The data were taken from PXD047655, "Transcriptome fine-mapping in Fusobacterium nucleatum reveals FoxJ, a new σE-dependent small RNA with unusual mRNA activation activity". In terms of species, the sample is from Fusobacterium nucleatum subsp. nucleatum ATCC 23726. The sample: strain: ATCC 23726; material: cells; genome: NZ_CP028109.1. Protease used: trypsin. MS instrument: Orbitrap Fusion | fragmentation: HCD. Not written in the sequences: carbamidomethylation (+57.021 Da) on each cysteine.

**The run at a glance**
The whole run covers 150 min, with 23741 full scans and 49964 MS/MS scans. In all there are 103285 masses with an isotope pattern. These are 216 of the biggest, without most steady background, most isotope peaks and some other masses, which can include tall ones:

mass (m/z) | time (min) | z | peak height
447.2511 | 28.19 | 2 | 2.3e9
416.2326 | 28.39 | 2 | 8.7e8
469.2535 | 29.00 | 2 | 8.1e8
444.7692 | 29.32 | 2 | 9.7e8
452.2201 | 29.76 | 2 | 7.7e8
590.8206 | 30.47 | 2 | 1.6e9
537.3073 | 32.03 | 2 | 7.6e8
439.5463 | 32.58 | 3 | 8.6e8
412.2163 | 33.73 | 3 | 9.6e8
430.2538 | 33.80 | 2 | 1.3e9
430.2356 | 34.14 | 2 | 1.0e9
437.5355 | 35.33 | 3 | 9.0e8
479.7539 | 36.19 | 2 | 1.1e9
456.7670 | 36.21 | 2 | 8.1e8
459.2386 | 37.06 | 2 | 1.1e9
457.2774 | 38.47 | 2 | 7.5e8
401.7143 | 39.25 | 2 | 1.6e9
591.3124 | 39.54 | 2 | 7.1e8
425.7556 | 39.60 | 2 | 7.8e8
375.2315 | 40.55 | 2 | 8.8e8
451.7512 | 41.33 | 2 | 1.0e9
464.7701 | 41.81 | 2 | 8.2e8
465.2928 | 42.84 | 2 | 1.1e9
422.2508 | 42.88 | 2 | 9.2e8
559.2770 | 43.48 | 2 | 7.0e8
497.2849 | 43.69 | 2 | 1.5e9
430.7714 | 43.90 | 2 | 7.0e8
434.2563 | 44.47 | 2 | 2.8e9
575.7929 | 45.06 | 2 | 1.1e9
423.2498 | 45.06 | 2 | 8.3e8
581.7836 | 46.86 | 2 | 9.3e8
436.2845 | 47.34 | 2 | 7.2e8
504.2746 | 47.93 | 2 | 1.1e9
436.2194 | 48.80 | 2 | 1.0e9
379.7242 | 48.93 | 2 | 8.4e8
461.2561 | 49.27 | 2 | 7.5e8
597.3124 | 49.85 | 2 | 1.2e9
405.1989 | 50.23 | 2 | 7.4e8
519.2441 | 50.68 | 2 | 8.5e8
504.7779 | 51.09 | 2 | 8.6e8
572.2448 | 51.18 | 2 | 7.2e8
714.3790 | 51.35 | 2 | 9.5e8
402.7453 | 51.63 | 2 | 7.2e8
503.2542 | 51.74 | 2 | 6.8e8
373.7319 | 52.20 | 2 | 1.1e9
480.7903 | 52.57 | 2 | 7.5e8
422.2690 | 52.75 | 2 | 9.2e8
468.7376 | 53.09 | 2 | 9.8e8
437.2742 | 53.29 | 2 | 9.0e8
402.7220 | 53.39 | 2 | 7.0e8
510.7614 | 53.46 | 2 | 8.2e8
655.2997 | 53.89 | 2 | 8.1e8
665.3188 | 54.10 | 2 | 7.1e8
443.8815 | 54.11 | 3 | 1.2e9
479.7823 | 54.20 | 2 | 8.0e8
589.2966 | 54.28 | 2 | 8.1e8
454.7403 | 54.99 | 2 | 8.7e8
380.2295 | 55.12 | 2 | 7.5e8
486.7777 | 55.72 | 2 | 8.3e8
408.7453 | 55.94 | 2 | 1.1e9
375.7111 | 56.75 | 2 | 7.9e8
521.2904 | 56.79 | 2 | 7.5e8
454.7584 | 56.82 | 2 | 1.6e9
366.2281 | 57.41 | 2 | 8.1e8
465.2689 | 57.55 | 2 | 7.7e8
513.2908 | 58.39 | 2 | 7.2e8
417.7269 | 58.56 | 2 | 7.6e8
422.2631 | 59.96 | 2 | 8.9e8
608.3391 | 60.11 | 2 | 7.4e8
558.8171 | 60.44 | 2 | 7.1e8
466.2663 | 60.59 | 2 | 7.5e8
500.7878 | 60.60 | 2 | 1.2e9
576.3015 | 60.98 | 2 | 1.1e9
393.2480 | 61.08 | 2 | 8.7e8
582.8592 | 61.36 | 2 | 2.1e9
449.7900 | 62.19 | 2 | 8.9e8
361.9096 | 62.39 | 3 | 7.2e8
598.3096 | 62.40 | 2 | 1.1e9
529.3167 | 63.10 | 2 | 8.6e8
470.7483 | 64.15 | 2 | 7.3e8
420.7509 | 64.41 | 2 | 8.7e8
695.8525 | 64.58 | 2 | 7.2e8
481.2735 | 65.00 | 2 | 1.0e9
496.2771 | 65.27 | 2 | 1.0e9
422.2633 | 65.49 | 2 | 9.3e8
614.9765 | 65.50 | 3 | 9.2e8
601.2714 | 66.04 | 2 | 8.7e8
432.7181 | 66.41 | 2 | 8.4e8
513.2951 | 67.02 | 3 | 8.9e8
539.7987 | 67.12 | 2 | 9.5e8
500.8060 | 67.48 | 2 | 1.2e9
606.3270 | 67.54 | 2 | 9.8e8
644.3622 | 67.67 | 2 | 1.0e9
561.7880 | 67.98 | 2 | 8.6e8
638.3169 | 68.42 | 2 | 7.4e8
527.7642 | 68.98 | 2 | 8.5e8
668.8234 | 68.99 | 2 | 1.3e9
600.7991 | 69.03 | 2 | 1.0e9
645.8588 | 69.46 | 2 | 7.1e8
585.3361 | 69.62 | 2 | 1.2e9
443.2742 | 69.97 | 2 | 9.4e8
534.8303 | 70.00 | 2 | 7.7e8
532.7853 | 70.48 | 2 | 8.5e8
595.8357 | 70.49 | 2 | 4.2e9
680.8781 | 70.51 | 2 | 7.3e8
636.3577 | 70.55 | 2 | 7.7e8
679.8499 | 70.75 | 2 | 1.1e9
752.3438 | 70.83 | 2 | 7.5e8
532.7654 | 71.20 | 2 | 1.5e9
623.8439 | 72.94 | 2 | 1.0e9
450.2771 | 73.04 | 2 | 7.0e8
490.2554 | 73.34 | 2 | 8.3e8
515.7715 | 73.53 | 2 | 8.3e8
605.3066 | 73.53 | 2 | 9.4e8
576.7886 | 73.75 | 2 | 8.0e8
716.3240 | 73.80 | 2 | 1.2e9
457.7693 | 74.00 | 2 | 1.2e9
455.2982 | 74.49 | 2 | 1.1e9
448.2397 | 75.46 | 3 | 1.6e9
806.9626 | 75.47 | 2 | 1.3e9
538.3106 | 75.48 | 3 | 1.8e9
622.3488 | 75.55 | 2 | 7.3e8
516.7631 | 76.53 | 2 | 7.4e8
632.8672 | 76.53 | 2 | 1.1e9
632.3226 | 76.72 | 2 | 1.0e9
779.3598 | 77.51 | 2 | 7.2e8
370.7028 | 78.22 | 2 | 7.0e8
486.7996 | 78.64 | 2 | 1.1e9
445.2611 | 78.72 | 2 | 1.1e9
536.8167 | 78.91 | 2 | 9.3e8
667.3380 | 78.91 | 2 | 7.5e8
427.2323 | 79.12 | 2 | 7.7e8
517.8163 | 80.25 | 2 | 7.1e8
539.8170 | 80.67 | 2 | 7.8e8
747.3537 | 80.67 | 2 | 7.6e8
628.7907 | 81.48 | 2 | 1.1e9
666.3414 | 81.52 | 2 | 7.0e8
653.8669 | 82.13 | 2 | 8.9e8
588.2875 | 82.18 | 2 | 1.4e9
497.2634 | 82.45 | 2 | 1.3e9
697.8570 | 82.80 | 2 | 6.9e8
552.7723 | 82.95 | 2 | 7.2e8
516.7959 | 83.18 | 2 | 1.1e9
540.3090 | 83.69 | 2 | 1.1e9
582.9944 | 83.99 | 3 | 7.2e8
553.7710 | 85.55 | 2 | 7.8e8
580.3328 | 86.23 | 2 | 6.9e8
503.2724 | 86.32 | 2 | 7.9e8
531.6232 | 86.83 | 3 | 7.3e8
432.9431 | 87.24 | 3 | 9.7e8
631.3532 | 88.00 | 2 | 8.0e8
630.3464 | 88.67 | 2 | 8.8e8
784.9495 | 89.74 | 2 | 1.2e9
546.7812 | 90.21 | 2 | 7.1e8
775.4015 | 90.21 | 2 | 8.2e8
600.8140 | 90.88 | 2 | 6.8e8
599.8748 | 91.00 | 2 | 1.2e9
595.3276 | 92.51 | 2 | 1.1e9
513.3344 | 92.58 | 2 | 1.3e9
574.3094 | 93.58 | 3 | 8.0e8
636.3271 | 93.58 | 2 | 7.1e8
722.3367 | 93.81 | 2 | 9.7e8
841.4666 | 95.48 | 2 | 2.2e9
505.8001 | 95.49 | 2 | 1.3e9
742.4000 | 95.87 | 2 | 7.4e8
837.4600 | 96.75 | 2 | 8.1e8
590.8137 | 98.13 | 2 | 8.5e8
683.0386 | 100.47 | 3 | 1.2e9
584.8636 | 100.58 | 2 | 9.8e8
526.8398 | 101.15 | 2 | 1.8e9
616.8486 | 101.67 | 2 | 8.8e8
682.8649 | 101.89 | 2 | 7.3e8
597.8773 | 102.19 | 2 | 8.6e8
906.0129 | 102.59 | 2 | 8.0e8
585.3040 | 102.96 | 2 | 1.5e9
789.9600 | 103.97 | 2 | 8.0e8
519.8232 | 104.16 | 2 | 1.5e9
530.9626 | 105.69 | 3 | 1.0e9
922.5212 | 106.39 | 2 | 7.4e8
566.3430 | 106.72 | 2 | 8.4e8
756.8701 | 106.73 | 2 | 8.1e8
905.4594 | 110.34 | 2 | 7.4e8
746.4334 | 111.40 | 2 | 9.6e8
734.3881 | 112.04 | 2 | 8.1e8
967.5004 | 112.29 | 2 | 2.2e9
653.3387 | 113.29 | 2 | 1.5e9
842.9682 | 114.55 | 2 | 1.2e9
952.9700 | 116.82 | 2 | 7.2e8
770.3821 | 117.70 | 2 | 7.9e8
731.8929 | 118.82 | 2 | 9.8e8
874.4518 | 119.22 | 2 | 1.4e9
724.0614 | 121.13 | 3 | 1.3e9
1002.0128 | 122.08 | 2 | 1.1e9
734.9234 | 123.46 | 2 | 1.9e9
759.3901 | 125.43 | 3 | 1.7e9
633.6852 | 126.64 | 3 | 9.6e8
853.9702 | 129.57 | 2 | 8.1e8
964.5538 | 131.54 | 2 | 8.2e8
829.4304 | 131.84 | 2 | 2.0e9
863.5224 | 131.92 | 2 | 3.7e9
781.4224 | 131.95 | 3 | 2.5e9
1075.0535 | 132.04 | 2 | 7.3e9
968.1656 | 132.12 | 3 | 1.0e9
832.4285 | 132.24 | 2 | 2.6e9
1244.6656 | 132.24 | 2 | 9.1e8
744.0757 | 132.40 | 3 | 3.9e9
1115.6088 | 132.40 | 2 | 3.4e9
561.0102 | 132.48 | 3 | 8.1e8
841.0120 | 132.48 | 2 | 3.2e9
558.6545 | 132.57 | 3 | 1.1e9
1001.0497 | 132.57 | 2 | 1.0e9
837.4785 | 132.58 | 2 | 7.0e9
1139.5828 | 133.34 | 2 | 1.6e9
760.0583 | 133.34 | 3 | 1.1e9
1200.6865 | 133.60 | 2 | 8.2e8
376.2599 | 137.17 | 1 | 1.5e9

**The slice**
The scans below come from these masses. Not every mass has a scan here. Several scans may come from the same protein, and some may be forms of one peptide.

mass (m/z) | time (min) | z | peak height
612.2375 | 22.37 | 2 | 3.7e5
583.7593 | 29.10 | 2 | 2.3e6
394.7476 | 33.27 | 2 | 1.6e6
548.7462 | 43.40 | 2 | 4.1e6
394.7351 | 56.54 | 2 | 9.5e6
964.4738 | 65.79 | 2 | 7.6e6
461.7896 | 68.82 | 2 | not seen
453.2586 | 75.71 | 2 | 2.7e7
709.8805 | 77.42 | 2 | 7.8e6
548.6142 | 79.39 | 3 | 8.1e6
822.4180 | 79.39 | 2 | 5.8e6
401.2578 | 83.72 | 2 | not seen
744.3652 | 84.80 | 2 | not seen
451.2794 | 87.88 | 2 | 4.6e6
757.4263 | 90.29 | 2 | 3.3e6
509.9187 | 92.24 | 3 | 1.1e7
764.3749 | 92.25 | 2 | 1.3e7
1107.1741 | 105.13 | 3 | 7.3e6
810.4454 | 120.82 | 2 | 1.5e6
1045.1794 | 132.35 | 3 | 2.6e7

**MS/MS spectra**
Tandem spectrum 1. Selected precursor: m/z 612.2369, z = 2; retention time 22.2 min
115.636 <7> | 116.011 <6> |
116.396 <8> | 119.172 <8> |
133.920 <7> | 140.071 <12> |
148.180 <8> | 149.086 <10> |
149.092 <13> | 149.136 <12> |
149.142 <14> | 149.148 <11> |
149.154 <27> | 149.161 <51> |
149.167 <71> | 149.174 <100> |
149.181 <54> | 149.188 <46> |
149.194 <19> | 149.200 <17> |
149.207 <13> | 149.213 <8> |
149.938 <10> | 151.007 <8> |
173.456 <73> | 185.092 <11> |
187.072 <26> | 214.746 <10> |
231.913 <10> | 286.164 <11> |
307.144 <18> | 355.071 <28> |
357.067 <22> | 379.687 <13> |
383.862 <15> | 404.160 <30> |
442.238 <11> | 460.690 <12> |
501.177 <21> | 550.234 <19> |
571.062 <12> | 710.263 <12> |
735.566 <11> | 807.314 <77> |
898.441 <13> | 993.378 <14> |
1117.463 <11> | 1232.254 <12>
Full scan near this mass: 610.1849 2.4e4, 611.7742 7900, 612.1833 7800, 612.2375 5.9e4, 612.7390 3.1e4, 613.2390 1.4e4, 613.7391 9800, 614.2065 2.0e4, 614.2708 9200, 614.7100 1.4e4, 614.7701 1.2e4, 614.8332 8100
Marked peaks:
- 307.14: y2
- 550.23: y4
- 710.26: y5
- 807.31: y6
- 404.16: y6²⁺
- 993.38: y8
Likeliest peptide: ETGEPCNECK (90%)
Source protein: DNA polymerase III subunit gamma/tau (dnaX, D5RCU7)

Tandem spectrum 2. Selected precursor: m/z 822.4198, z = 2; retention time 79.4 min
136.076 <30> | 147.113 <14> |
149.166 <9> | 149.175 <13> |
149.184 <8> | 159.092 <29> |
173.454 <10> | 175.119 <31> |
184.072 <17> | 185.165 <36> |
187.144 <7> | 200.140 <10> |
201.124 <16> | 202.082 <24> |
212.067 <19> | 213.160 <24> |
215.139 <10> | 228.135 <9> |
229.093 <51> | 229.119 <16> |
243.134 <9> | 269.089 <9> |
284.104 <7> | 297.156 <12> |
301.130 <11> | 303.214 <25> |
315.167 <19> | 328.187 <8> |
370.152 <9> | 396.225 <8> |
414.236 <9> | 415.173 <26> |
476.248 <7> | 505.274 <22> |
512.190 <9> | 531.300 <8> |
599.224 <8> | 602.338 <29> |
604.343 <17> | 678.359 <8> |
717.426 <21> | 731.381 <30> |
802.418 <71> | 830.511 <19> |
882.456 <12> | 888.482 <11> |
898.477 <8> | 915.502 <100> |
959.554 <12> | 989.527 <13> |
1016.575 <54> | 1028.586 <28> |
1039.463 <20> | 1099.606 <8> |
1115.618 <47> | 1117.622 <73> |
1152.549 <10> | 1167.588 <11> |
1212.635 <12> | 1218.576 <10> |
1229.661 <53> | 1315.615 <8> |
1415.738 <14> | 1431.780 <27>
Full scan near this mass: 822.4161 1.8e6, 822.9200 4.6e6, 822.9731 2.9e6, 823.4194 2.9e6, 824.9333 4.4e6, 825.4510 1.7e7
Marked peaks:
- 175.12: y1
- 303.21: y2
- 531.30: y4
- 602.34: y5
- 731.38: y6
- 802.42: y7
- 915.50: y8
- 1028.59: y9
- 1115.62: y10
- 1229.66: y11
- 1415.74: y12
- 229.09: b2
- 415.17: b3
- 898.48: y8-NH3
- 1212.64: y11-NH3
- 212.07: b2-NH3
- 512.19: b4-NH3
- 599.22: b5-NH3
- 184.07: internal NS-H2O
- 201.12: internal SI
- 202.08: internal NS
- 297.16: internal NSI-H2O
- 301.13: internal NW
- 315.17: internal NSI
- 159.09: immonium W
Likeliest peptide: NNWNSILAEANNKR (99%)
Source protein: DNA polymerase III subunit gamma/tau (dnaX, D5RCU7)
Probable second peptide in the scan: LVSNLTGEILVSDRK, charge 2, m/z 822.47; its peaks: y1 147.11, b2 213.16, b4 414.24, y4 505.27, y5 604.34, y6 717.43, y7 830.51, y8 959.55, y9 1016.58, y10 1117.62, y13 1431.78

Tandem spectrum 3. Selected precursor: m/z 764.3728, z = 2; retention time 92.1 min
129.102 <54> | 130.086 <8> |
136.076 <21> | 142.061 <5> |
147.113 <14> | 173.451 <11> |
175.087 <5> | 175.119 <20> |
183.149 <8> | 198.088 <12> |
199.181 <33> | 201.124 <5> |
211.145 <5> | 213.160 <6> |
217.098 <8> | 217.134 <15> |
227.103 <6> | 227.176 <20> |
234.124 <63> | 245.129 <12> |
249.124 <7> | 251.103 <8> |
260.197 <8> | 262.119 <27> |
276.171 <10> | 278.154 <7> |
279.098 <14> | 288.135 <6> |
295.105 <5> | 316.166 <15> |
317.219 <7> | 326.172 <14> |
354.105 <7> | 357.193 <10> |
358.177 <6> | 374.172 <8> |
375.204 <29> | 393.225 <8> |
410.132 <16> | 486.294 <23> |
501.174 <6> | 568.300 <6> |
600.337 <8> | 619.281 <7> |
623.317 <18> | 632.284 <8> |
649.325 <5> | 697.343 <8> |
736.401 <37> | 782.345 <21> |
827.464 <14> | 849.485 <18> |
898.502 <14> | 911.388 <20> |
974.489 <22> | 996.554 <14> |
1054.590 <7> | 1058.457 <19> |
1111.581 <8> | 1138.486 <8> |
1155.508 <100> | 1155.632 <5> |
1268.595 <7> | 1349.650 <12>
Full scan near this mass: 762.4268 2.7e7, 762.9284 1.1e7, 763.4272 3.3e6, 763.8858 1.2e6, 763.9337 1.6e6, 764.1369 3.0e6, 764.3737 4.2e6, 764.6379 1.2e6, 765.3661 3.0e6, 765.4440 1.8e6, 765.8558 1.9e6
Marked peaks:
- 147.11: y1
- 278.15: y2
- 649.33: y5
- 974.49: y8
- 279.10: b2
- 129.10: y1-H2O
- 130.09: y1-NH3
- 251.10: a2
- 136.08: immonium Y
Likeliest peptide: YDFKPLDLEEMK (90%)
Source protein: DNA polymerase III subunit gamma/tau (dnaX, D5RCU7)
Probable second peptide in the scan: IIFTGVAGAVNPEIK, charge 2, m/z 764.94; its peaks: b2 227.18, y2 260.20, y4 486.29, y5 600.34, y8 827.46, y9 898.50, y11 1054.59, y12 1155.63

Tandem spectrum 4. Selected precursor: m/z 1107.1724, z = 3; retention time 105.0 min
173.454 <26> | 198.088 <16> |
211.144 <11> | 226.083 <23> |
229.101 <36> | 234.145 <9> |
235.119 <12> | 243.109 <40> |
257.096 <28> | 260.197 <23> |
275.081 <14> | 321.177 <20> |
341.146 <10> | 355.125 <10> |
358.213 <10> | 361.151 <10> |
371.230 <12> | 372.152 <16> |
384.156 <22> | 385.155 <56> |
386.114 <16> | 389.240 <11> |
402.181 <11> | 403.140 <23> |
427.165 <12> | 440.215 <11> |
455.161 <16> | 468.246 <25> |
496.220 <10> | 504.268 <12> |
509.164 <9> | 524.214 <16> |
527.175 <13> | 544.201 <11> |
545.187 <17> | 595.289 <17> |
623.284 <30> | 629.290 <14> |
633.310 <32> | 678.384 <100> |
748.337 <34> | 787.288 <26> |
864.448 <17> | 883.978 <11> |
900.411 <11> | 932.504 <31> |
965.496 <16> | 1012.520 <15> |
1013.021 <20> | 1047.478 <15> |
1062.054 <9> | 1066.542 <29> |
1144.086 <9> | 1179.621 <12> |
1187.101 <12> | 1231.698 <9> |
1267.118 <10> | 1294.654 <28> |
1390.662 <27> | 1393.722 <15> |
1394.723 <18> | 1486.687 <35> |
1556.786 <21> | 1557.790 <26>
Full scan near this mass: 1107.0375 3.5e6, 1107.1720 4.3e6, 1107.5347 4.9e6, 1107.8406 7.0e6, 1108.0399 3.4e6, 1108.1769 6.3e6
Marked peaks: no assignments
Likeliest peptide: unknown
Part of the spectrum fits: NQEDGIYVDITTGEPLFSSK, charge 2, m/z 1107.04; its peaks: y2 234.15, b2 243.11, y3 321.18, b3 372.15, y4 468.25, b5 544.20, y6 678.38, y8 864.45, y9 965.50, y10 1066.54, y11 1179.62, y12 1294.65, y13 1393.72, y14 1556.79

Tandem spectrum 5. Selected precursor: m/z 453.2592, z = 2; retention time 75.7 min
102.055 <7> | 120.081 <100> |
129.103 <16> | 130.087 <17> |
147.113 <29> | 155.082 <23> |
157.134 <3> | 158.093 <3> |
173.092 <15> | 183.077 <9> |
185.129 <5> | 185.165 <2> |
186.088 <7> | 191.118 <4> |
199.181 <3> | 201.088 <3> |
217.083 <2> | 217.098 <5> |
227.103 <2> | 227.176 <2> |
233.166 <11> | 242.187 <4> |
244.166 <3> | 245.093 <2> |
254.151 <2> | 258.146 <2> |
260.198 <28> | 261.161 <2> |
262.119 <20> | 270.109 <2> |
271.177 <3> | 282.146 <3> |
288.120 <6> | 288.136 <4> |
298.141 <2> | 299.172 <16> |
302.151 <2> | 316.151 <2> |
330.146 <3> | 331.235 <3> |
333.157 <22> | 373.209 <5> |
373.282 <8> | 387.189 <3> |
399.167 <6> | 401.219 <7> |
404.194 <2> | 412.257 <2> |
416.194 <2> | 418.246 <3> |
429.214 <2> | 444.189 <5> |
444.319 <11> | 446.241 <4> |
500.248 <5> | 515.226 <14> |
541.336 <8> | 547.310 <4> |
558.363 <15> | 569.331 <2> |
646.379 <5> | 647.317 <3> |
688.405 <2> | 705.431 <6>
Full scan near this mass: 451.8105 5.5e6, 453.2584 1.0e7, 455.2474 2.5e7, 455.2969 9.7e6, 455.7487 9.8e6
Marked peaks:
- 147.11: y1
- 260.20: y2
- 373.28: y3
- 444.32: y4
- 558.36: y5
- 705.43: y6
- 201.09: b2
- 129.10: y1-H2O
- 130.09: y1-NH3
- 242.19: y2-H2O
- 541.34: y5-NH3
- 688.41: y6-NH3
- 183.08: b2-H2O
- 330.15: b3-H2O
- 444.19: b4-H2O
- 515.23: b5-H2O
- 102.06: a1
- 173.09: a2
- 157.13: internal AL-CO
- 158.09: internal NA-CO
- 185.13: internal AL
- 186.09: internal NA
- 199.18: internal LL-CO
- 227.18: internal LL
- 262.12: internal FN
- 299.17: internal NAL
- 333.16: internal AFN
- 404.19: internal AFNA
- 412.26: internal NALL
- 446.24: internal FNAL
- 120.08: immonium F
Likeliest peptide: EAFNALLK (99%)
Source protein: DNA polymerase III subunit gamma/tau (dnaX, D5RCU7)

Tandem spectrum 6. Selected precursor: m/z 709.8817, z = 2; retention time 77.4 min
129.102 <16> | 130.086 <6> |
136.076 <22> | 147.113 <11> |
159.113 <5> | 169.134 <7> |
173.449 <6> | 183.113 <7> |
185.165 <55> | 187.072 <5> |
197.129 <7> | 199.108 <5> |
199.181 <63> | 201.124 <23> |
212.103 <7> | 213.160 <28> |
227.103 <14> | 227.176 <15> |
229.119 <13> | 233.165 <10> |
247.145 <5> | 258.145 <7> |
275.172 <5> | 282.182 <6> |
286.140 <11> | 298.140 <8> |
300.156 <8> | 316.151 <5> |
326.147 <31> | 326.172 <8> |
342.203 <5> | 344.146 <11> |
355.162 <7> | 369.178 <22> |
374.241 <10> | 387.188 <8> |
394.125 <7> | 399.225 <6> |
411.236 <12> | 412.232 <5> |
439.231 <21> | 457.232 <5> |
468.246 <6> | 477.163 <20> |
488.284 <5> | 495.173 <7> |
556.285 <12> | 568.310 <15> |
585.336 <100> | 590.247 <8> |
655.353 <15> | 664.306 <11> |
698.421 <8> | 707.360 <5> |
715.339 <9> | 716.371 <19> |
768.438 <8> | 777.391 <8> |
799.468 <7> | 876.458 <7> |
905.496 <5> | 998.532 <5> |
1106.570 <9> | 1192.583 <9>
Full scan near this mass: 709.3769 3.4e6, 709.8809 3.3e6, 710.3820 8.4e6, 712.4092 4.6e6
Marked peaks:
- 147.11: y1
- 374.24: y3
- 488.28: y4
- 585.34: y5
- 698.42: y6
- 799.47: y7
- 1192.58: y10
- 227.18: b2
- 342.20: b3
- 457.23: b4
- 129.10: y1-H2O
- 130.09: y1-NH3
- 568.31: y5-NH3
- 199.18: a2
- 326.15: internal PNN
- 344.15: internal IDD
- 394.13: internal DDY
- 439.23: internal IPNN
- 495.17: internal DDYT
- 136.08: immonium Y
Likeliest peptide: IIDDYTIPNNIK (99%)
Source protein: Single-stranded-DNA-specific exonuclease RecJ (recJ, D5RBX5)
Probable second peptide in the scan: IVADLSVPEVSNHIVGSHQK, charge 3, m/z 710.38; its peaks: b2 213.16, y2 275.17, b4 399.23, y3 412.23, y5 556.29, y6 655.35, y7 768.44, y8 905.50, y10 1106.57

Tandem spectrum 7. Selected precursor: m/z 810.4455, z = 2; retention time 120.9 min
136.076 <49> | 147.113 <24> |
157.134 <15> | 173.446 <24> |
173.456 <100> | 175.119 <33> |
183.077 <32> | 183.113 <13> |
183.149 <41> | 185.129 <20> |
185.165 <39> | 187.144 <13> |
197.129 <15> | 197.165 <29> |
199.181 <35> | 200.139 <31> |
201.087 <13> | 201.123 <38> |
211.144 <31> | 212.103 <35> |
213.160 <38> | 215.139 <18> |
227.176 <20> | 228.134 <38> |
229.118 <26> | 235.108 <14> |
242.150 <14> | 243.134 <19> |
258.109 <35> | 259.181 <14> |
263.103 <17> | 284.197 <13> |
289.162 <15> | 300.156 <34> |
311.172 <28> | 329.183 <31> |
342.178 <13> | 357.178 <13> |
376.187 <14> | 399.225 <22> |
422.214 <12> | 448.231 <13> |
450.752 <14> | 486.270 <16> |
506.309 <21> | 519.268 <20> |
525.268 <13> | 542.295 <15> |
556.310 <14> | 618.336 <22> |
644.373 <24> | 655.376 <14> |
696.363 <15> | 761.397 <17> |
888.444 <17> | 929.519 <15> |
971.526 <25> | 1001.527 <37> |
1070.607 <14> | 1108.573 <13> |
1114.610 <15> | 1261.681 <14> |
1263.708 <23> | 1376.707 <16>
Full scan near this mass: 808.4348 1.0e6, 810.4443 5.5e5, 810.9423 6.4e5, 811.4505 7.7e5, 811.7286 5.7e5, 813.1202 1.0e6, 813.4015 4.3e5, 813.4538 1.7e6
Marked peaks:
- 175.12: y1
- 289.16: y2
- 644.37: y5
- 888.44: y7
- 1001.53: y8
- 1114.61: y9
- 1261.68: y10
- 1376.71: y11
- 486.27: b4-H2O
Likeliest peptide: KLDFIIEDLIENR with an M+2 precursor (90%)
Source protein: Single-stranded-DNA-specific exonuclease RecJ (recJ, D5RBX5)

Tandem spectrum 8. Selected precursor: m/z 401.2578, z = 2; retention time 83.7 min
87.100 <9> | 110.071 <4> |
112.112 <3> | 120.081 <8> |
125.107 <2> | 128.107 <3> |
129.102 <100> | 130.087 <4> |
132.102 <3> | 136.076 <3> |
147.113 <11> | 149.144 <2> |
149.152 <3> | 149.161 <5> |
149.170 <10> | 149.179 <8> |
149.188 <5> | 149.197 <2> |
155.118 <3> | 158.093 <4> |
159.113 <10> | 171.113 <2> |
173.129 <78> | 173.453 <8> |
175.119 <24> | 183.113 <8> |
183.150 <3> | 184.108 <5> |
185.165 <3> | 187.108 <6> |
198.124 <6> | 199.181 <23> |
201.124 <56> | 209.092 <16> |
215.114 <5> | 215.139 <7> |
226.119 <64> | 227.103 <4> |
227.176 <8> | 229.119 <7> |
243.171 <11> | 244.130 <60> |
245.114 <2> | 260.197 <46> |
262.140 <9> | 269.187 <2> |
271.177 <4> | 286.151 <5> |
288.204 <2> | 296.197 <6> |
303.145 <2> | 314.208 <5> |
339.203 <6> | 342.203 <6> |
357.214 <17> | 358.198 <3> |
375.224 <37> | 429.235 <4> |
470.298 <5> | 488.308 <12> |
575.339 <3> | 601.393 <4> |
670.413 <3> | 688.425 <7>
Marked peaks:
- 132.10: y1
- 260.20: y2
- 375.22: y3
- 488.31: y4
- 601.39: y5
- 688.43: y6
- 201.12: b2
- 314.21: b3
- 670.41: b6
- 243.17: y2-NH3
- 357.21: y3-H2O
- 358.20: y3-NH3
- 470.30: y4-H2O
- 183.11: b2-H2O
- 296.20: b3-H2O
- 173.13: a2
- 342.20: internal IID
- 429.24: internal SIID
Likeliest peptide: LSIIDKL (95%)
Source protein: Single-stranded-DNA-specific exonuclease RecJ (recJ, D5RBX5)

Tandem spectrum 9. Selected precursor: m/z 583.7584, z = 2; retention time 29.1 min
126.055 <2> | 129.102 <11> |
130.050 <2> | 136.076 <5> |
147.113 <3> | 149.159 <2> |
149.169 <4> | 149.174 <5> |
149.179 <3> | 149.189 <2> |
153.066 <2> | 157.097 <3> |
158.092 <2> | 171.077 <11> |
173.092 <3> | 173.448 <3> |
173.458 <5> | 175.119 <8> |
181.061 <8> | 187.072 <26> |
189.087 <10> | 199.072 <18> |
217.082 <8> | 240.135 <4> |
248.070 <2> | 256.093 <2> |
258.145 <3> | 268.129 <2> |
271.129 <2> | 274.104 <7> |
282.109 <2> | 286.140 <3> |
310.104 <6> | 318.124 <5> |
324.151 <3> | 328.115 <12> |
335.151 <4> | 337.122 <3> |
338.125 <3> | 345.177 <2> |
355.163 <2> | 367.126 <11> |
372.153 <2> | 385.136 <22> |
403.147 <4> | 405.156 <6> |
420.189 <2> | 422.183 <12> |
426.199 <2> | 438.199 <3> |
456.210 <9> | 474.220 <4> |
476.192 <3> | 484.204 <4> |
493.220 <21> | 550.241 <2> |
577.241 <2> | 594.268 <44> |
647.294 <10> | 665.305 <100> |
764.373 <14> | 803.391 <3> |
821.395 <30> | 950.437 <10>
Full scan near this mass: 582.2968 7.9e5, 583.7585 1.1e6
Marked peaks:
- 175.12: y1
- 335.15: y2
- 422.18: y3
- 493.22: y4
- 594.27: y5
- 665.31: y6
- 764.37: y7
- 821.40: y8
- 950.44: y9
- 217.08: b2
- 403.15: b4
- 158.09: y1-NH3
- 405.16: y3-NH3
- 476.19: y4-NH3
- 577.24: y5-NH3
- 647.29: y6-H2O
- 324.15: y6-H2O²⁺
- 803.39: y8-H2O
- 199.07: b2-H2O
- 328.12: b3-H2O
- 385.14: b4-H2O
- 484.20: b5-H2O
- 189.09: a2
- 129.10: internal GV-CO
- 157.10: internal GV
- 173.09: internal AT
- 187.07: internal EG
- 248.07: internal SC
- 256.09: internal SEG-H2O
- 268.13: internal EGV-H2O
- 274.10: internal SEG
- 286.14: internal EGV
Likeliest peptide: ESEGVATASCR (99%)
Source protein: Single-stranded-DNA-specific exonuclease RecJ (recJ, D5RBX5)

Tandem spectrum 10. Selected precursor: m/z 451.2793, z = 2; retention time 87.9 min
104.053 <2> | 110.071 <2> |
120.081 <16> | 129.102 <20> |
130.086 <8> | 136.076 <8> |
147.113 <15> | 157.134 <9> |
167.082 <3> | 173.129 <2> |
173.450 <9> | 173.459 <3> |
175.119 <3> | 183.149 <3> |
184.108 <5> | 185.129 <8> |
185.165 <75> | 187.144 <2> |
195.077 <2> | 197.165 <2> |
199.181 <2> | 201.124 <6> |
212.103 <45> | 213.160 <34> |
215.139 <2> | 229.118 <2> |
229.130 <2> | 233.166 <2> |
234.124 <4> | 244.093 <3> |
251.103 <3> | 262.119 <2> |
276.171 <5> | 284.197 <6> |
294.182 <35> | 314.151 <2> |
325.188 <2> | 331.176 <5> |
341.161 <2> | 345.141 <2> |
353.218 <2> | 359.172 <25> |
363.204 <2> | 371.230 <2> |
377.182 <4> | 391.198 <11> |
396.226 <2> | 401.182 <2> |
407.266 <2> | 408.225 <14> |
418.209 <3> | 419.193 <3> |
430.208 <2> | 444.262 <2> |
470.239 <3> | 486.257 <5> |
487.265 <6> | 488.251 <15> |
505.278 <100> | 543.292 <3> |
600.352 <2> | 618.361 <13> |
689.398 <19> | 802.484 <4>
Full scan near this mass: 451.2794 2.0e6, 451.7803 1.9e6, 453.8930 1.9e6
Marked peaks:
- 147.11: y1
- 294.18: y2
- 408.23: y3
- 505.28: y4
- 618.36: y5
- 689.40: y6
- 802.48: y7
- 213.16: b2
- 284.20: b3
- 129.10: y1-H2O
- 130.09: y1-NH3
- 276.17: y2-H2O
- 391.20: y3-NH3
- 487.27: y4-H2O
- 488.25: y4-NH3
- 185.17: a2
- 157.13: internal LA-CO
- 184.11: internal PN-CO
- 185.13: internal LA
- 212.10: internal PN
- 234.12: internal NF-CO
- 262.12: internal NF
- 325.19: internal LPN
- 359.17: internal PNF
- 396.23: internal ALPN
- 120.08: immonium F
Likeliest peptide: VLALPNFK (99%)
Source protein: Putative isocitrate dehydrogenase, NAD-dependent (icd, D5RBR5)

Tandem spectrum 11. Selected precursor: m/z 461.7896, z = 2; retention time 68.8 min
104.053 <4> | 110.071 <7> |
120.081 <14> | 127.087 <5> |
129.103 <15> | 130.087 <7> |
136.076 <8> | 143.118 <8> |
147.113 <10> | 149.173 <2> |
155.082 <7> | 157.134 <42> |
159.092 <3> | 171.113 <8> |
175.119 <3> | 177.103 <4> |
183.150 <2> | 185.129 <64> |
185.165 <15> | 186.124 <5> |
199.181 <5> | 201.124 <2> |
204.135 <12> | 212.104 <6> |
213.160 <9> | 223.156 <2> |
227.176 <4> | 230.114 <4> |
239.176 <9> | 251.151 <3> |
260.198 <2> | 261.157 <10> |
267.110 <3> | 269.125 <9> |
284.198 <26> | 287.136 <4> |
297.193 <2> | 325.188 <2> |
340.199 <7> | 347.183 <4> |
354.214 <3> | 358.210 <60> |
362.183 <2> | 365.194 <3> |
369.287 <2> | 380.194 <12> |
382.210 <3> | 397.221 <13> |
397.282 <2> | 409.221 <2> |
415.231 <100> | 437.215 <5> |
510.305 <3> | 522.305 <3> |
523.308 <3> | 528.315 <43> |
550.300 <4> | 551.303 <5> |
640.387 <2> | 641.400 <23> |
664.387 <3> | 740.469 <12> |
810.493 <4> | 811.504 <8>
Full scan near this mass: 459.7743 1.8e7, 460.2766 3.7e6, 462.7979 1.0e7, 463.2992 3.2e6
Marked peaks:
- 147.11: y1
- 260.20: y2
- 171.11: b2
- 284.20: b3
- 550.30: b5
- 129.10: y1-H2O
- 130.09: y1-NH3
- 143.12: a2
- 522.31: a5
- 110.07: immonium H
Likeliest peptide: LGLEHILK (90%)
Source protein: DNA polymerase III subunit gamma/tau (dnaX, D5RCU7)

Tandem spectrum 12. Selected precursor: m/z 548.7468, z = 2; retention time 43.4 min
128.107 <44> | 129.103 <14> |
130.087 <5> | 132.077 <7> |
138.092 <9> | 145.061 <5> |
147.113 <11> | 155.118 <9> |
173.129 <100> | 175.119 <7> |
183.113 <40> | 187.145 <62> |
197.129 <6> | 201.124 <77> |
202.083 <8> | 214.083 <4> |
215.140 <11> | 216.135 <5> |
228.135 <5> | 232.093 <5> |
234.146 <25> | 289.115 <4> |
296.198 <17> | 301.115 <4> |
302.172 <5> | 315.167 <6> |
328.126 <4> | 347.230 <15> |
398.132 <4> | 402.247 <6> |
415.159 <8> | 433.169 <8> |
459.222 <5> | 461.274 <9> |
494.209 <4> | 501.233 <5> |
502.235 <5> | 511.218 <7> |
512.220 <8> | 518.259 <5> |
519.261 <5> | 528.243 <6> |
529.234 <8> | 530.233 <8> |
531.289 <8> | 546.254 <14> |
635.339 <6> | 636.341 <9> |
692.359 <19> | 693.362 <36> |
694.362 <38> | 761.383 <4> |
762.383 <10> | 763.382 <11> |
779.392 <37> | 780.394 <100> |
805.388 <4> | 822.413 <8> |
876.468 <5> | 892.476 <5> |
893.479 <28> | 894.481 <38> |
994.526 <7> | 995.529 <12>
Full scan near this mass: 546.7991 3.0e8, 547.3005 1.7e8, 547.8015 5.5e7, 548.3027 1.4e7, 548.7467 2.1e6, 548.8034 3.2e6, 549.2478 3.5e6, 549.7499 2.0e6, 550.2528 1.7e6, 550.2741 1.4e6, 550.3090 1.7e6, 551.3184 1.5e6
Marked peaks:
- 175.12: y1
- 402.25: y3
- 531.29: y4
- 822.41: y6
- 805.39: y6-NH3
Likeliest peptide: NCQYENLR (90%)
Source protein: Single-stranded-DNA-specific exonuclease RecJ (recJ, D5RBX5)

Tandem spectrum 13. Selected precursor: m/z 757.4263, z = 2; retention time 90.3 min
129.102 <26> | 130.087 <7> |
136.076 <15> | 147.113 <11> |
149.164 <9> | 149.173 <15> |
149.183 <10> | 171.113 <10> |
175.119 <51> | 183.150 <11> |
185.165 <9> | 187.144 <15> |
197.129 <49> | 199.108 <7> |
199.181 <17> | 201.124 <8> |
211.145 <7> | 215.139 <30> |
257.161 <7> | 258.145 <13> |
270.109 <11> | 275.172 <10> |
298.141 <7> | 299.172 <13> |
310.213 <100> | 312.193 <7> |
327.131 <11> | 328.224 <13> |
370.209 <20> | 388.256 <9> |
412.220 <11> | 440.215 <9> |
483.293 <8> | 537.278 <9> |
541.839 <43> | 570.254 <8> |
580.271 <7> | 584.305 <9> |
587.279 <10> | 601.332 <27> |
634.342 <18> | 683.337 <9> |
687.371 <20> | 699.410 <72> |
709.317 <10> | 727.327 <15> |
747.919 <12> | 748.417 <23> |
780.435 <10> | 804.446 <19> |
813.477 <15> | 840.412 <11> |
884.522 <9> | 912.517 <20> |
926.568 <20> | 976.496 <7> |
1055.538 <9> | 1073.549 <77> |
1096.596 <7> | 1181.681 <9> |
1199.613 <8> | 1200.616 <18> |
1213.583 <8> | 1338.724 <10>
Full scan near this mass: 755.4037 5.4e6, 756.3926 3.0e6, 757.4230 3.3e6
Marked peaks:
- 147.11: y1
- 634.34: y6
- 804.45: y8
- 976.50: y10
- 1073.55: y11
- 537.28: y11²⁺
- 215.14: b2
- 328.22: b3
- 129.10: y1-H2O
- 130.09: y1-NH3
- 1055.54: y11-H2O
- 197.13: b2-H2O
- 310.21: b3-H2O
- 187.14: a2
- 748.42: precursor-H2O²⁺
- 270.11: internal PGD
- 327.13: internal PGDG
- 440.22: internal PGDGI
Likeliest peptide: ITLIPGDGIGTEISK (99%)
Source protein: Putative isocitrate dehydrogenase, NAD-dependent (icd, D5RBR5)
Probable second peptide in the scan: DSLDRLIVPSIER, charge 2, m/z 756.92; its peaks: y1 175.12, b5 587.28, y5 601.33, b8 912.52, y8 926.57, b10 1096.60, b12 1338.72

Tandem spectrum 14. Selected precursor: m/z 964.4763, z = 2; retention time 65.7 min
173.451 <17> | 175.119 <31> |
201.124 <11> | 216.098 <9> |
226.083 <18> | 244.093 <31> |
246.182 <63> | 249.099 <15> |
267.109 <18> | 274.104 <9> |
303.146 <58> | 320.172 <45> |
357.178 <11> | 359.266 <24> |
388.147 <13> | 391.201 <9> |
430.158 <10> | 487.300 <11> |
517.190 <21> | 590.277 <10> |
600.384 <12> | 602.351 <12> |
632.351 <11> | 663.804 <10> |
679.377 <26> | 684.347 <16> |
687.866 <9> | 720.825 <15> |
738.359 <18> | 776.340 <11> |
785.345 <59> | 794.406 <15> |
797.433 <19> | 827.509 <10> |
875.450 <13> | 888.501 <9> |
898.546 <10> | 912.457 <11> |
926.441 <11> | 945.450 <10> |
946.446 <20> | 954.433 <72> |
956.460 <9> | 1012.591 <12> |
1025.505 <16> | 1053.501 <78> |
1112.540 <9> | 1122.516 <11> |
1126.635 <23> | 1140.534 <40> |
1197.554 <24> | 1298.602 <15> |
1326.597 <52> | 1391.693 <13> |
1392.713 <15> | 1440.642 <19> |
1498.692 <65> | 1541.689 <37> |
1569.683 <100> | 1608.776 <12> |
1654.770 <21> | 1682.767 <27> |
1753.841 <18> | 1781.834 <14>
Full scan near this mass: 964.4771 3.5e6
Marked peaks:
- 246.18: y2
- 359.27: y3
- 602.35: y5
- 875.45: y8
- 1608.78: y15
- 320.17: b2
- 738.36: b6
- 954.43: b8
- 1053.50: b9
- 1140.53: b10
- 1197.55: b11
- 1326.60: b12
- 663.80: b12²⁺
- 1440.64: b13
- 720.83: b13²⁺
- 1569.68: b14
- 785.35: b14²⁺
- 1682.77: b15
- 1781.83: b16
- 303.15: b2-NH3
- 1122.52: b10-H2O
- 590.28: b11-H2O²⁺
- 776.34: b14-H2O²⁺
- 926.44: a8
- 1025.51: a9
- 1112.54: a10
- 1298.60: a12
- 1541.69: a14
- 1654.77: a15
- 1753.84: a16
- 216.10: internal EN-CO
- 226.08: internal EN-H2O
- 244.09: internal EN
- 274.10: internal SGE
- 357.18: internal NEI
- 388.15: internal SGEN
- 430.16: internal GENE
Likeliest peptide: YRPSSFSEVSGENEIVK (99%)
Source protein: DNA polymerase III subunit gamma/tau (dnaX, D5RCU7)

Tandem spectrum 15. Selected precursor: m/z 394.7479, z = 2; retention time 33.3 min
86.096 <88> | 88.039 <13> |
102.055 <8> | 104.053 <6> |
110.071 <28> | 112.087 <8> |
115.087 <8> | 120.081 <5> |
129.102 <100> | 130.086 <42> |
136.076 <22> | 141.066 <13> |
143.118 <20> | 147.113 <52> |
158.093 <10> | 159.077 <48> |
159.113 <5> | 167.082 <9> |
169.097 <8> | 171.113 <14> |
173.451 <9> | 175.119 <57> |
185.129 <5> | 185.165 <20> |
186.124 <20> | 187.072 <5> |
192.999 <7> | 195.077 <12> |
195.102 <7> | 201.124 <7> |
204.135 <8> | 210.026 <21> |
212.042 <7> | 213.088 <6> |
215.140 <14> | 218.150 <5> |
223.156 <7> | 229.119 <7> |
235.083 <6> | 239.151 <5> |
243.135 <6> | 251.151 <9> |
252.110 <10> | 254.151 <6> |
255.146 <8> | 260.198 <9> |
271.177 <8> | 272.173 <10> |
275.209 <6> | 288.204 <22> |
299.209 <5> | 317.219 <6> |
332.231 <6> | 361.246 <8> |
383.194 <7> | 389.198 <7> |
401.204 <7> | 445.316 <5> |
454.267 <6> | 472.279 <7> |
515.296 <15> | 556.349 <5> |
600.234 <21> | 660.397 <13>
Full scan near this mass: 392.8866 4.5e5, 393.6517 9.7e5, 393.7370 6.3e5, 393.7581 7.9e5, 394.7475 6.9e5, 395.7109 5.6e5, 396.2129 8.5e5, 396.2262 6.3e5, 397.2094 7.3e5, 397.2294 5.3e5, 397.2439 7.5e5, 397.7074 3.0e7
Marked peaks:
- 147.11: y1
- 260.20: y2
- 361.25: y3
- 660.40: y6
- 186.12: b2
- 299.21: b3
- 129.10: y1-H2O
- 130.09: y1-NH3
- 472.28: y4-H2O
- 169.10: b2-NH3
- 401.20: internal GLET
- 86.10: immonium L/I
- 102.06: immonium E
Likeliest peptide: KGLETLK (70%); ETIKVAK (30%)
Another sequence also explains some of the peaks.
Source protein: Single-stranded-DNA-specific exonuclease RecJ (recJ, D5RBX5), if the peptide is right

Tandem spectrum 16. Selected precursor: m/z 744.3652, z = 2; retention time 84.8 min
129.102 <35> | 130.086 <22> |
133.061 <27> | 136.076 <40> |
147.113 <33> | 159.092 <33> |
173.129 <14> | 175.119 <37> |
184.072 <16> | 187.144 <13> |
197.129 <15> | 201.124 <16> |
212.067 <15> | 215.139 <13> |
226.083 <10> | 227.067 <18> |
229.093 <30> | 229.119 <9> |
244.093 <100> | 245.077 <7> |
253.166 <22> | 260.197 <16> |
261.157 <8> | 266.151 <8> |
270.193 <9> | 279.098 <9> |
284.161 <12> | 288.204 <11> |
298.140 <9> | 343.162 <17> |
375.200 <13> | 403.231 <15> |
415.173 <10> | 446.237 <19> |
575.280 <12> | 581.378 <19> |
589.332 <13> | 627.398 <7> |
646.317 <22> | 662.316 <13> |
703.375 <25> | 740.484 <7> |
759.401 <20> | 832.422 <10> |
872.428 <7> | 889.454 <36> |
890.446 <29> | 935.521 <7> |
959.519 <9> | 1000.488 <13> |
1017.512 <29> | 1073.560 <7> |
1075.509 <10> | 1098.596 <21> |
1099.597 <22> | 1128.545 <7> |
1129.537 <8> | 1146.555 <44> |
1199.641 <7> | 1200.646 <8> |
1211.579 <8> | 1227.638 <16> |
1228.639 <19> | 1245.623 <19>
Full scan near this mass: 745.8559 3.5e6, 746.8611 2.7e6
Against scan 2, the neutral mass is about 156.11 Da lighter. The peaks in common include scan 2's b2 and b3. Shifted by that mass: that scan's y4 to 375.20 (y3 here), y5 to 446.24 (y4 here), y6 to 575.28 (y5 here), y7 to 646.32 (y6 here), y8 to 759.40 (y7 here).
Marked peaks:
- 147.11: y1
- 261.16: y2
- 375.20: y3
- 446.24: y4
- 575.28: y5
- 646.32: y6
- 759.40: y7
- 959.52: y9
- 1073.56: y10
- 229.09: b2
- 415.17: b3
- 129.10: y1-H2O
- 130.09: y1-NH3
- 212.07: b2-NH3
- 159.09: immonium W
Likeliest peptide: NNWNSILAEANNK (99%)
Source protein: DNA polymerase III subunit gamma/tau (dnaX, D5RCU7)
Probable second peptide in the scan: DQVEQWNSVLDR, charge 2, m/z 744.86; its peaks: y1 175.12, b2 244.09, b3 343.16, y3 403.23, y5 589.33, y6 703.38, y7 889.45, y8 1017.51, y9 1146.56, y10 1245.62

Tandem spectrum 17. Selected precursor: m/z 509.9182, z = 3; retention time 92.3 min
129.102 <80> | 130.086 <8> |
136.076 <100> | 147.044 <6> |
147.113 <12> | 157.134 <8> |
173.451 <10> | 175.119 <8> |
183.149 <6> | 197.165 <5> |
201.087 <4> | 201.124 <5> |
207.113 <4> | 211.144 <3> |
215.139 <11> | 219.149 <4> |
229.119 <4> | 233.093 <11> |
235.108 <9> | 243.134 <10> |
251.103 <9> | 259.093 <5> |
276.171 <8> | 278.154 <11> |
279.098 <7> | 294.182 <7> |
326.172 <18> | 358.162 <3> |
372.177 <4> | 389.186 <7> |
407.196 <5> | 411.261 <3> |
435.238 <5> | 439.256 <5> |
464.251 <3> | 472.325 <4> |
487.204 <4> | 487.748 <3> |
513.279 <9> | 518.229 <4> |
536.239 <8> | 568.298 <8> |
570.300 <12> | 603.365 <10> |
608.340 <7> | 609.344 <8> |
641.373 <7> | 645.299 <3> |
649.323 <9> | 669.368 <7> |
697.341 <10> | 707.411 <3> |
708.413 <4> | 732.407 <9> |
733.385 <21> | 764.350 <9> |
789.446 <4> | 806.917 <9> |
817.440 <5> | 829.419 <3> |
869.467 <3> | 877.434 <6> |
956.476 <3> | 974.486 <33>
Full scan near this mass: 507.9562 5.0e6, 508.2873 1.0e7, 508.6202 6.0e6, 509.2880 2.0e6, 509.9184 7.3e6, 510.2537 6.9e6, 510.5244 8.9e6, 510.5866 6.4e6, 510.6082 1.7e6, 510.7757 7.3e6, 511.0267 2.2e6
The same neutral mass as scan 3, in a different charge state and at about the same time. Recurring here: scan 3's b2, y1, y2, y5 and y8.
Marked peaks:
- 147.11: y1
- 278.15: y2
- 407.20: y3
- 536.24: y4
- 649.32: y5
- 764.35: y6
- 877.43: y7
- 974.49: y8
- 487.75: y8²⁺
- 279.10: b2
- 129.10: y1-H2O
- 130.09: y1-NH3
- 389.19: y3-H2O
- 518.23: y4-H2O
- 956.48: y8-H2O
- 251.10: a2
- 326.17: internal PLD
- 358.16: internal DLE
- 372.18: internal LEE
- 439.26: internal PLDL
- 487.20: internal DLEE
- 568.30: internal PLDLE
- 697.34: internal PLDLEE
- 136.08: immonium Y
Likeliest peptide: YDFKPLDLEEMK (99%)
Source protein: DNA polymerase III subunit gamma/tau (dnaX, D5RCU7)

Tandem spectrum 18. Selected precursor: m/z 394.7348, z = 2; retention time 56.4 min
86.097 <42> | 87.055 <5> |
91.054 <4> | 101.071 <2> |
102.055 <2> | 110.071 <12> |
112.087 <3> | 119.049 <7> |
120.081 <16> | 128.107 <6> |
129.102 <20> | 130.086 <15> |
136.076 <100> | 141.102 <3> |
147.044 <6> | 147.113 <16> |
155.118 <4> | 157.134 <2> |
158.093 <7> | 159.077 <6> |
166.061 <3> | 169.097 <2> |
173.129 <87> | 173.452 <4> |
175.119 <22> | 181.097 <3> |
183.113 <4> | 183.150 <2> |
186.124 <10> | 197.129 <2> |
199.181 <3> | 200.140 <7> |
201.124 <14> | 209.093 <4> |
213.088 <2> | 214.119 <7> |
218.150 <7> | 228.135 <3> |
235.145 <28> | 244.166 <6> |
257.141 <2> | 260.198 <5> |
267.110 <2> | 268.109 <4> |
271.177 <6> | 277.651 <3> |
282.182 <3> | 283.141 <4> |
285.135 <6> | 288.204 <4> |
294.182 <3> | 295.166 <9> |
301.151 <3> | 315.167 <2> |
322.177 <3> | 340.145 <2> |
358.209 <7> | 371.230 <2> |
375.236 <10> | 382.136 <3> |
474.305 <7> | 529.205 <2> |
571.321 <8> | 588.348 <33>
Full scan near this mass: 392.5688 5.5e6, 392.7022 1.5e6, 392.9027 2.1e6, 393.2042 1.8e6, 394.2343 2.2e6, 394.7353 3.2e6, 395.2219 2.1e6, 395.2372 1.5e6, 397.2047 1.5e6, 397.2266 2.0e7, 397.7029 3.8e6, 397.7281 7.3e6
Marked peaks:
- 175.12: y1
- 288.20: y2
- 375.24: y3
- 474.31: y4
- 588.35: y5
- 201.12: b2
- 315.17: b3
- 158.09: y1-NH3
- 271.18: y2-NH3
- 358.21: y3-NH3
- 571.32: y5-NH3
- 183.11: b2-H2O
- 173.13: a2
- 186.12: internal NV-CO
- 200.14: internal IN-CO
- 214.12: internal NV
- 228.14: internal IN
- 283.14: internal NVS-H2O
- 301.15: internal NVS
- 86.10: immonium L/I
- 87.06: immonium N
- 112.09: immonium R-NH3
Likeliest peptide: SINVSLR (99%)
Source protein: Putative isocitrate dehydrogenase, NAD-dependent (icd, D5RBR5)

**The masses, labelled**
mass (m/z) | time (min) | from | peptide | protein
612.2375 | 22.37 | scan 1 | ETGEPCNECK | dnaX
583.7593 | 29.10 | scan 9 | ESEGVATASCR | recJ
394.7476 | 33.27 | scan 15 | KGLETLK (uncertain) | recJ, if the peptide is right
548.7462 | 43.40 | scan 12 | NCQYENLR | recJ
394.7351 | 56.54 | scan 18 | SINVSLR | icd
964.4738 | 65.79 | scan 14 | YRPSSFSEVSGENEIVK | dnaX
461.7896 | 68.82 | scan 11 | LGLEHILK | dnaX
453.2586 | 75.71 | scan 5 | EAFNALLK | dnaX
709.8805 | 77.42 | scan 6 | IIDDYTIPNNIK | recJ
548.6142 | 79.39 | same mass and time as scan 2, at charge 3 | NNWNSILAEANNKR | dnaX
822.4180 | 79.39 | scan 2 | NNWNSILAEANNKR | dnaX
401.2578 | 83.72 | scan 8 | LSIIDKL | recJ
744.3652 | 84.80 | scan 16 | NNWNSILAEANNK | dnaX
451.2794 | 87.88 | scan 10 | VLALPNFK | icd
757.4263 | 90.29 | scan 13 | ITLIPGDGIGTEISK | icd
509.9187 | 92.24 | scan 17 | YDFKPLDLEEMK | dnaX
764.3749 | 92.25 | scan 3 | YDFKPLDLEEMK | dnaX
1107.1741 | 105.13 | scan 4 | not assigned | -
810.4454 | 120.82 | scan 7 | KLDFIIEDLIENR with an M+2 precursor | recJ
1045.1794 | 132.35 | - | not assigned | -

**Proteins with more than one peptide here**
- Scans 1, 2, 3, 5, 11, 14, 16 and 17: 7 peptides of DNA polymerase III subunit gamma/tau (dnaX, D5RCU7). These scans cover residues 9-25, 68-77, 134-141, 173-192 and 382-395 of its 484 residues.
- Scans 6, 7, 8, 9 and 12: 5 peptides of Single-stranded-DNA-specific exonuclease RecJ (recJ, D5RBX5). These scans cover residues 26-38, 305-311, 378-388, 487-494 and 784-795 of its 844 residues. Scan 15 may belong here too.
- Scans 10, 13 and 18: 3 peptides of Putative isocitrate dehydrogenase, NAD-dependent (icd, D5RBR5). These scans cover residues 4-18, 79-85 and 305-312 of its 333 residues.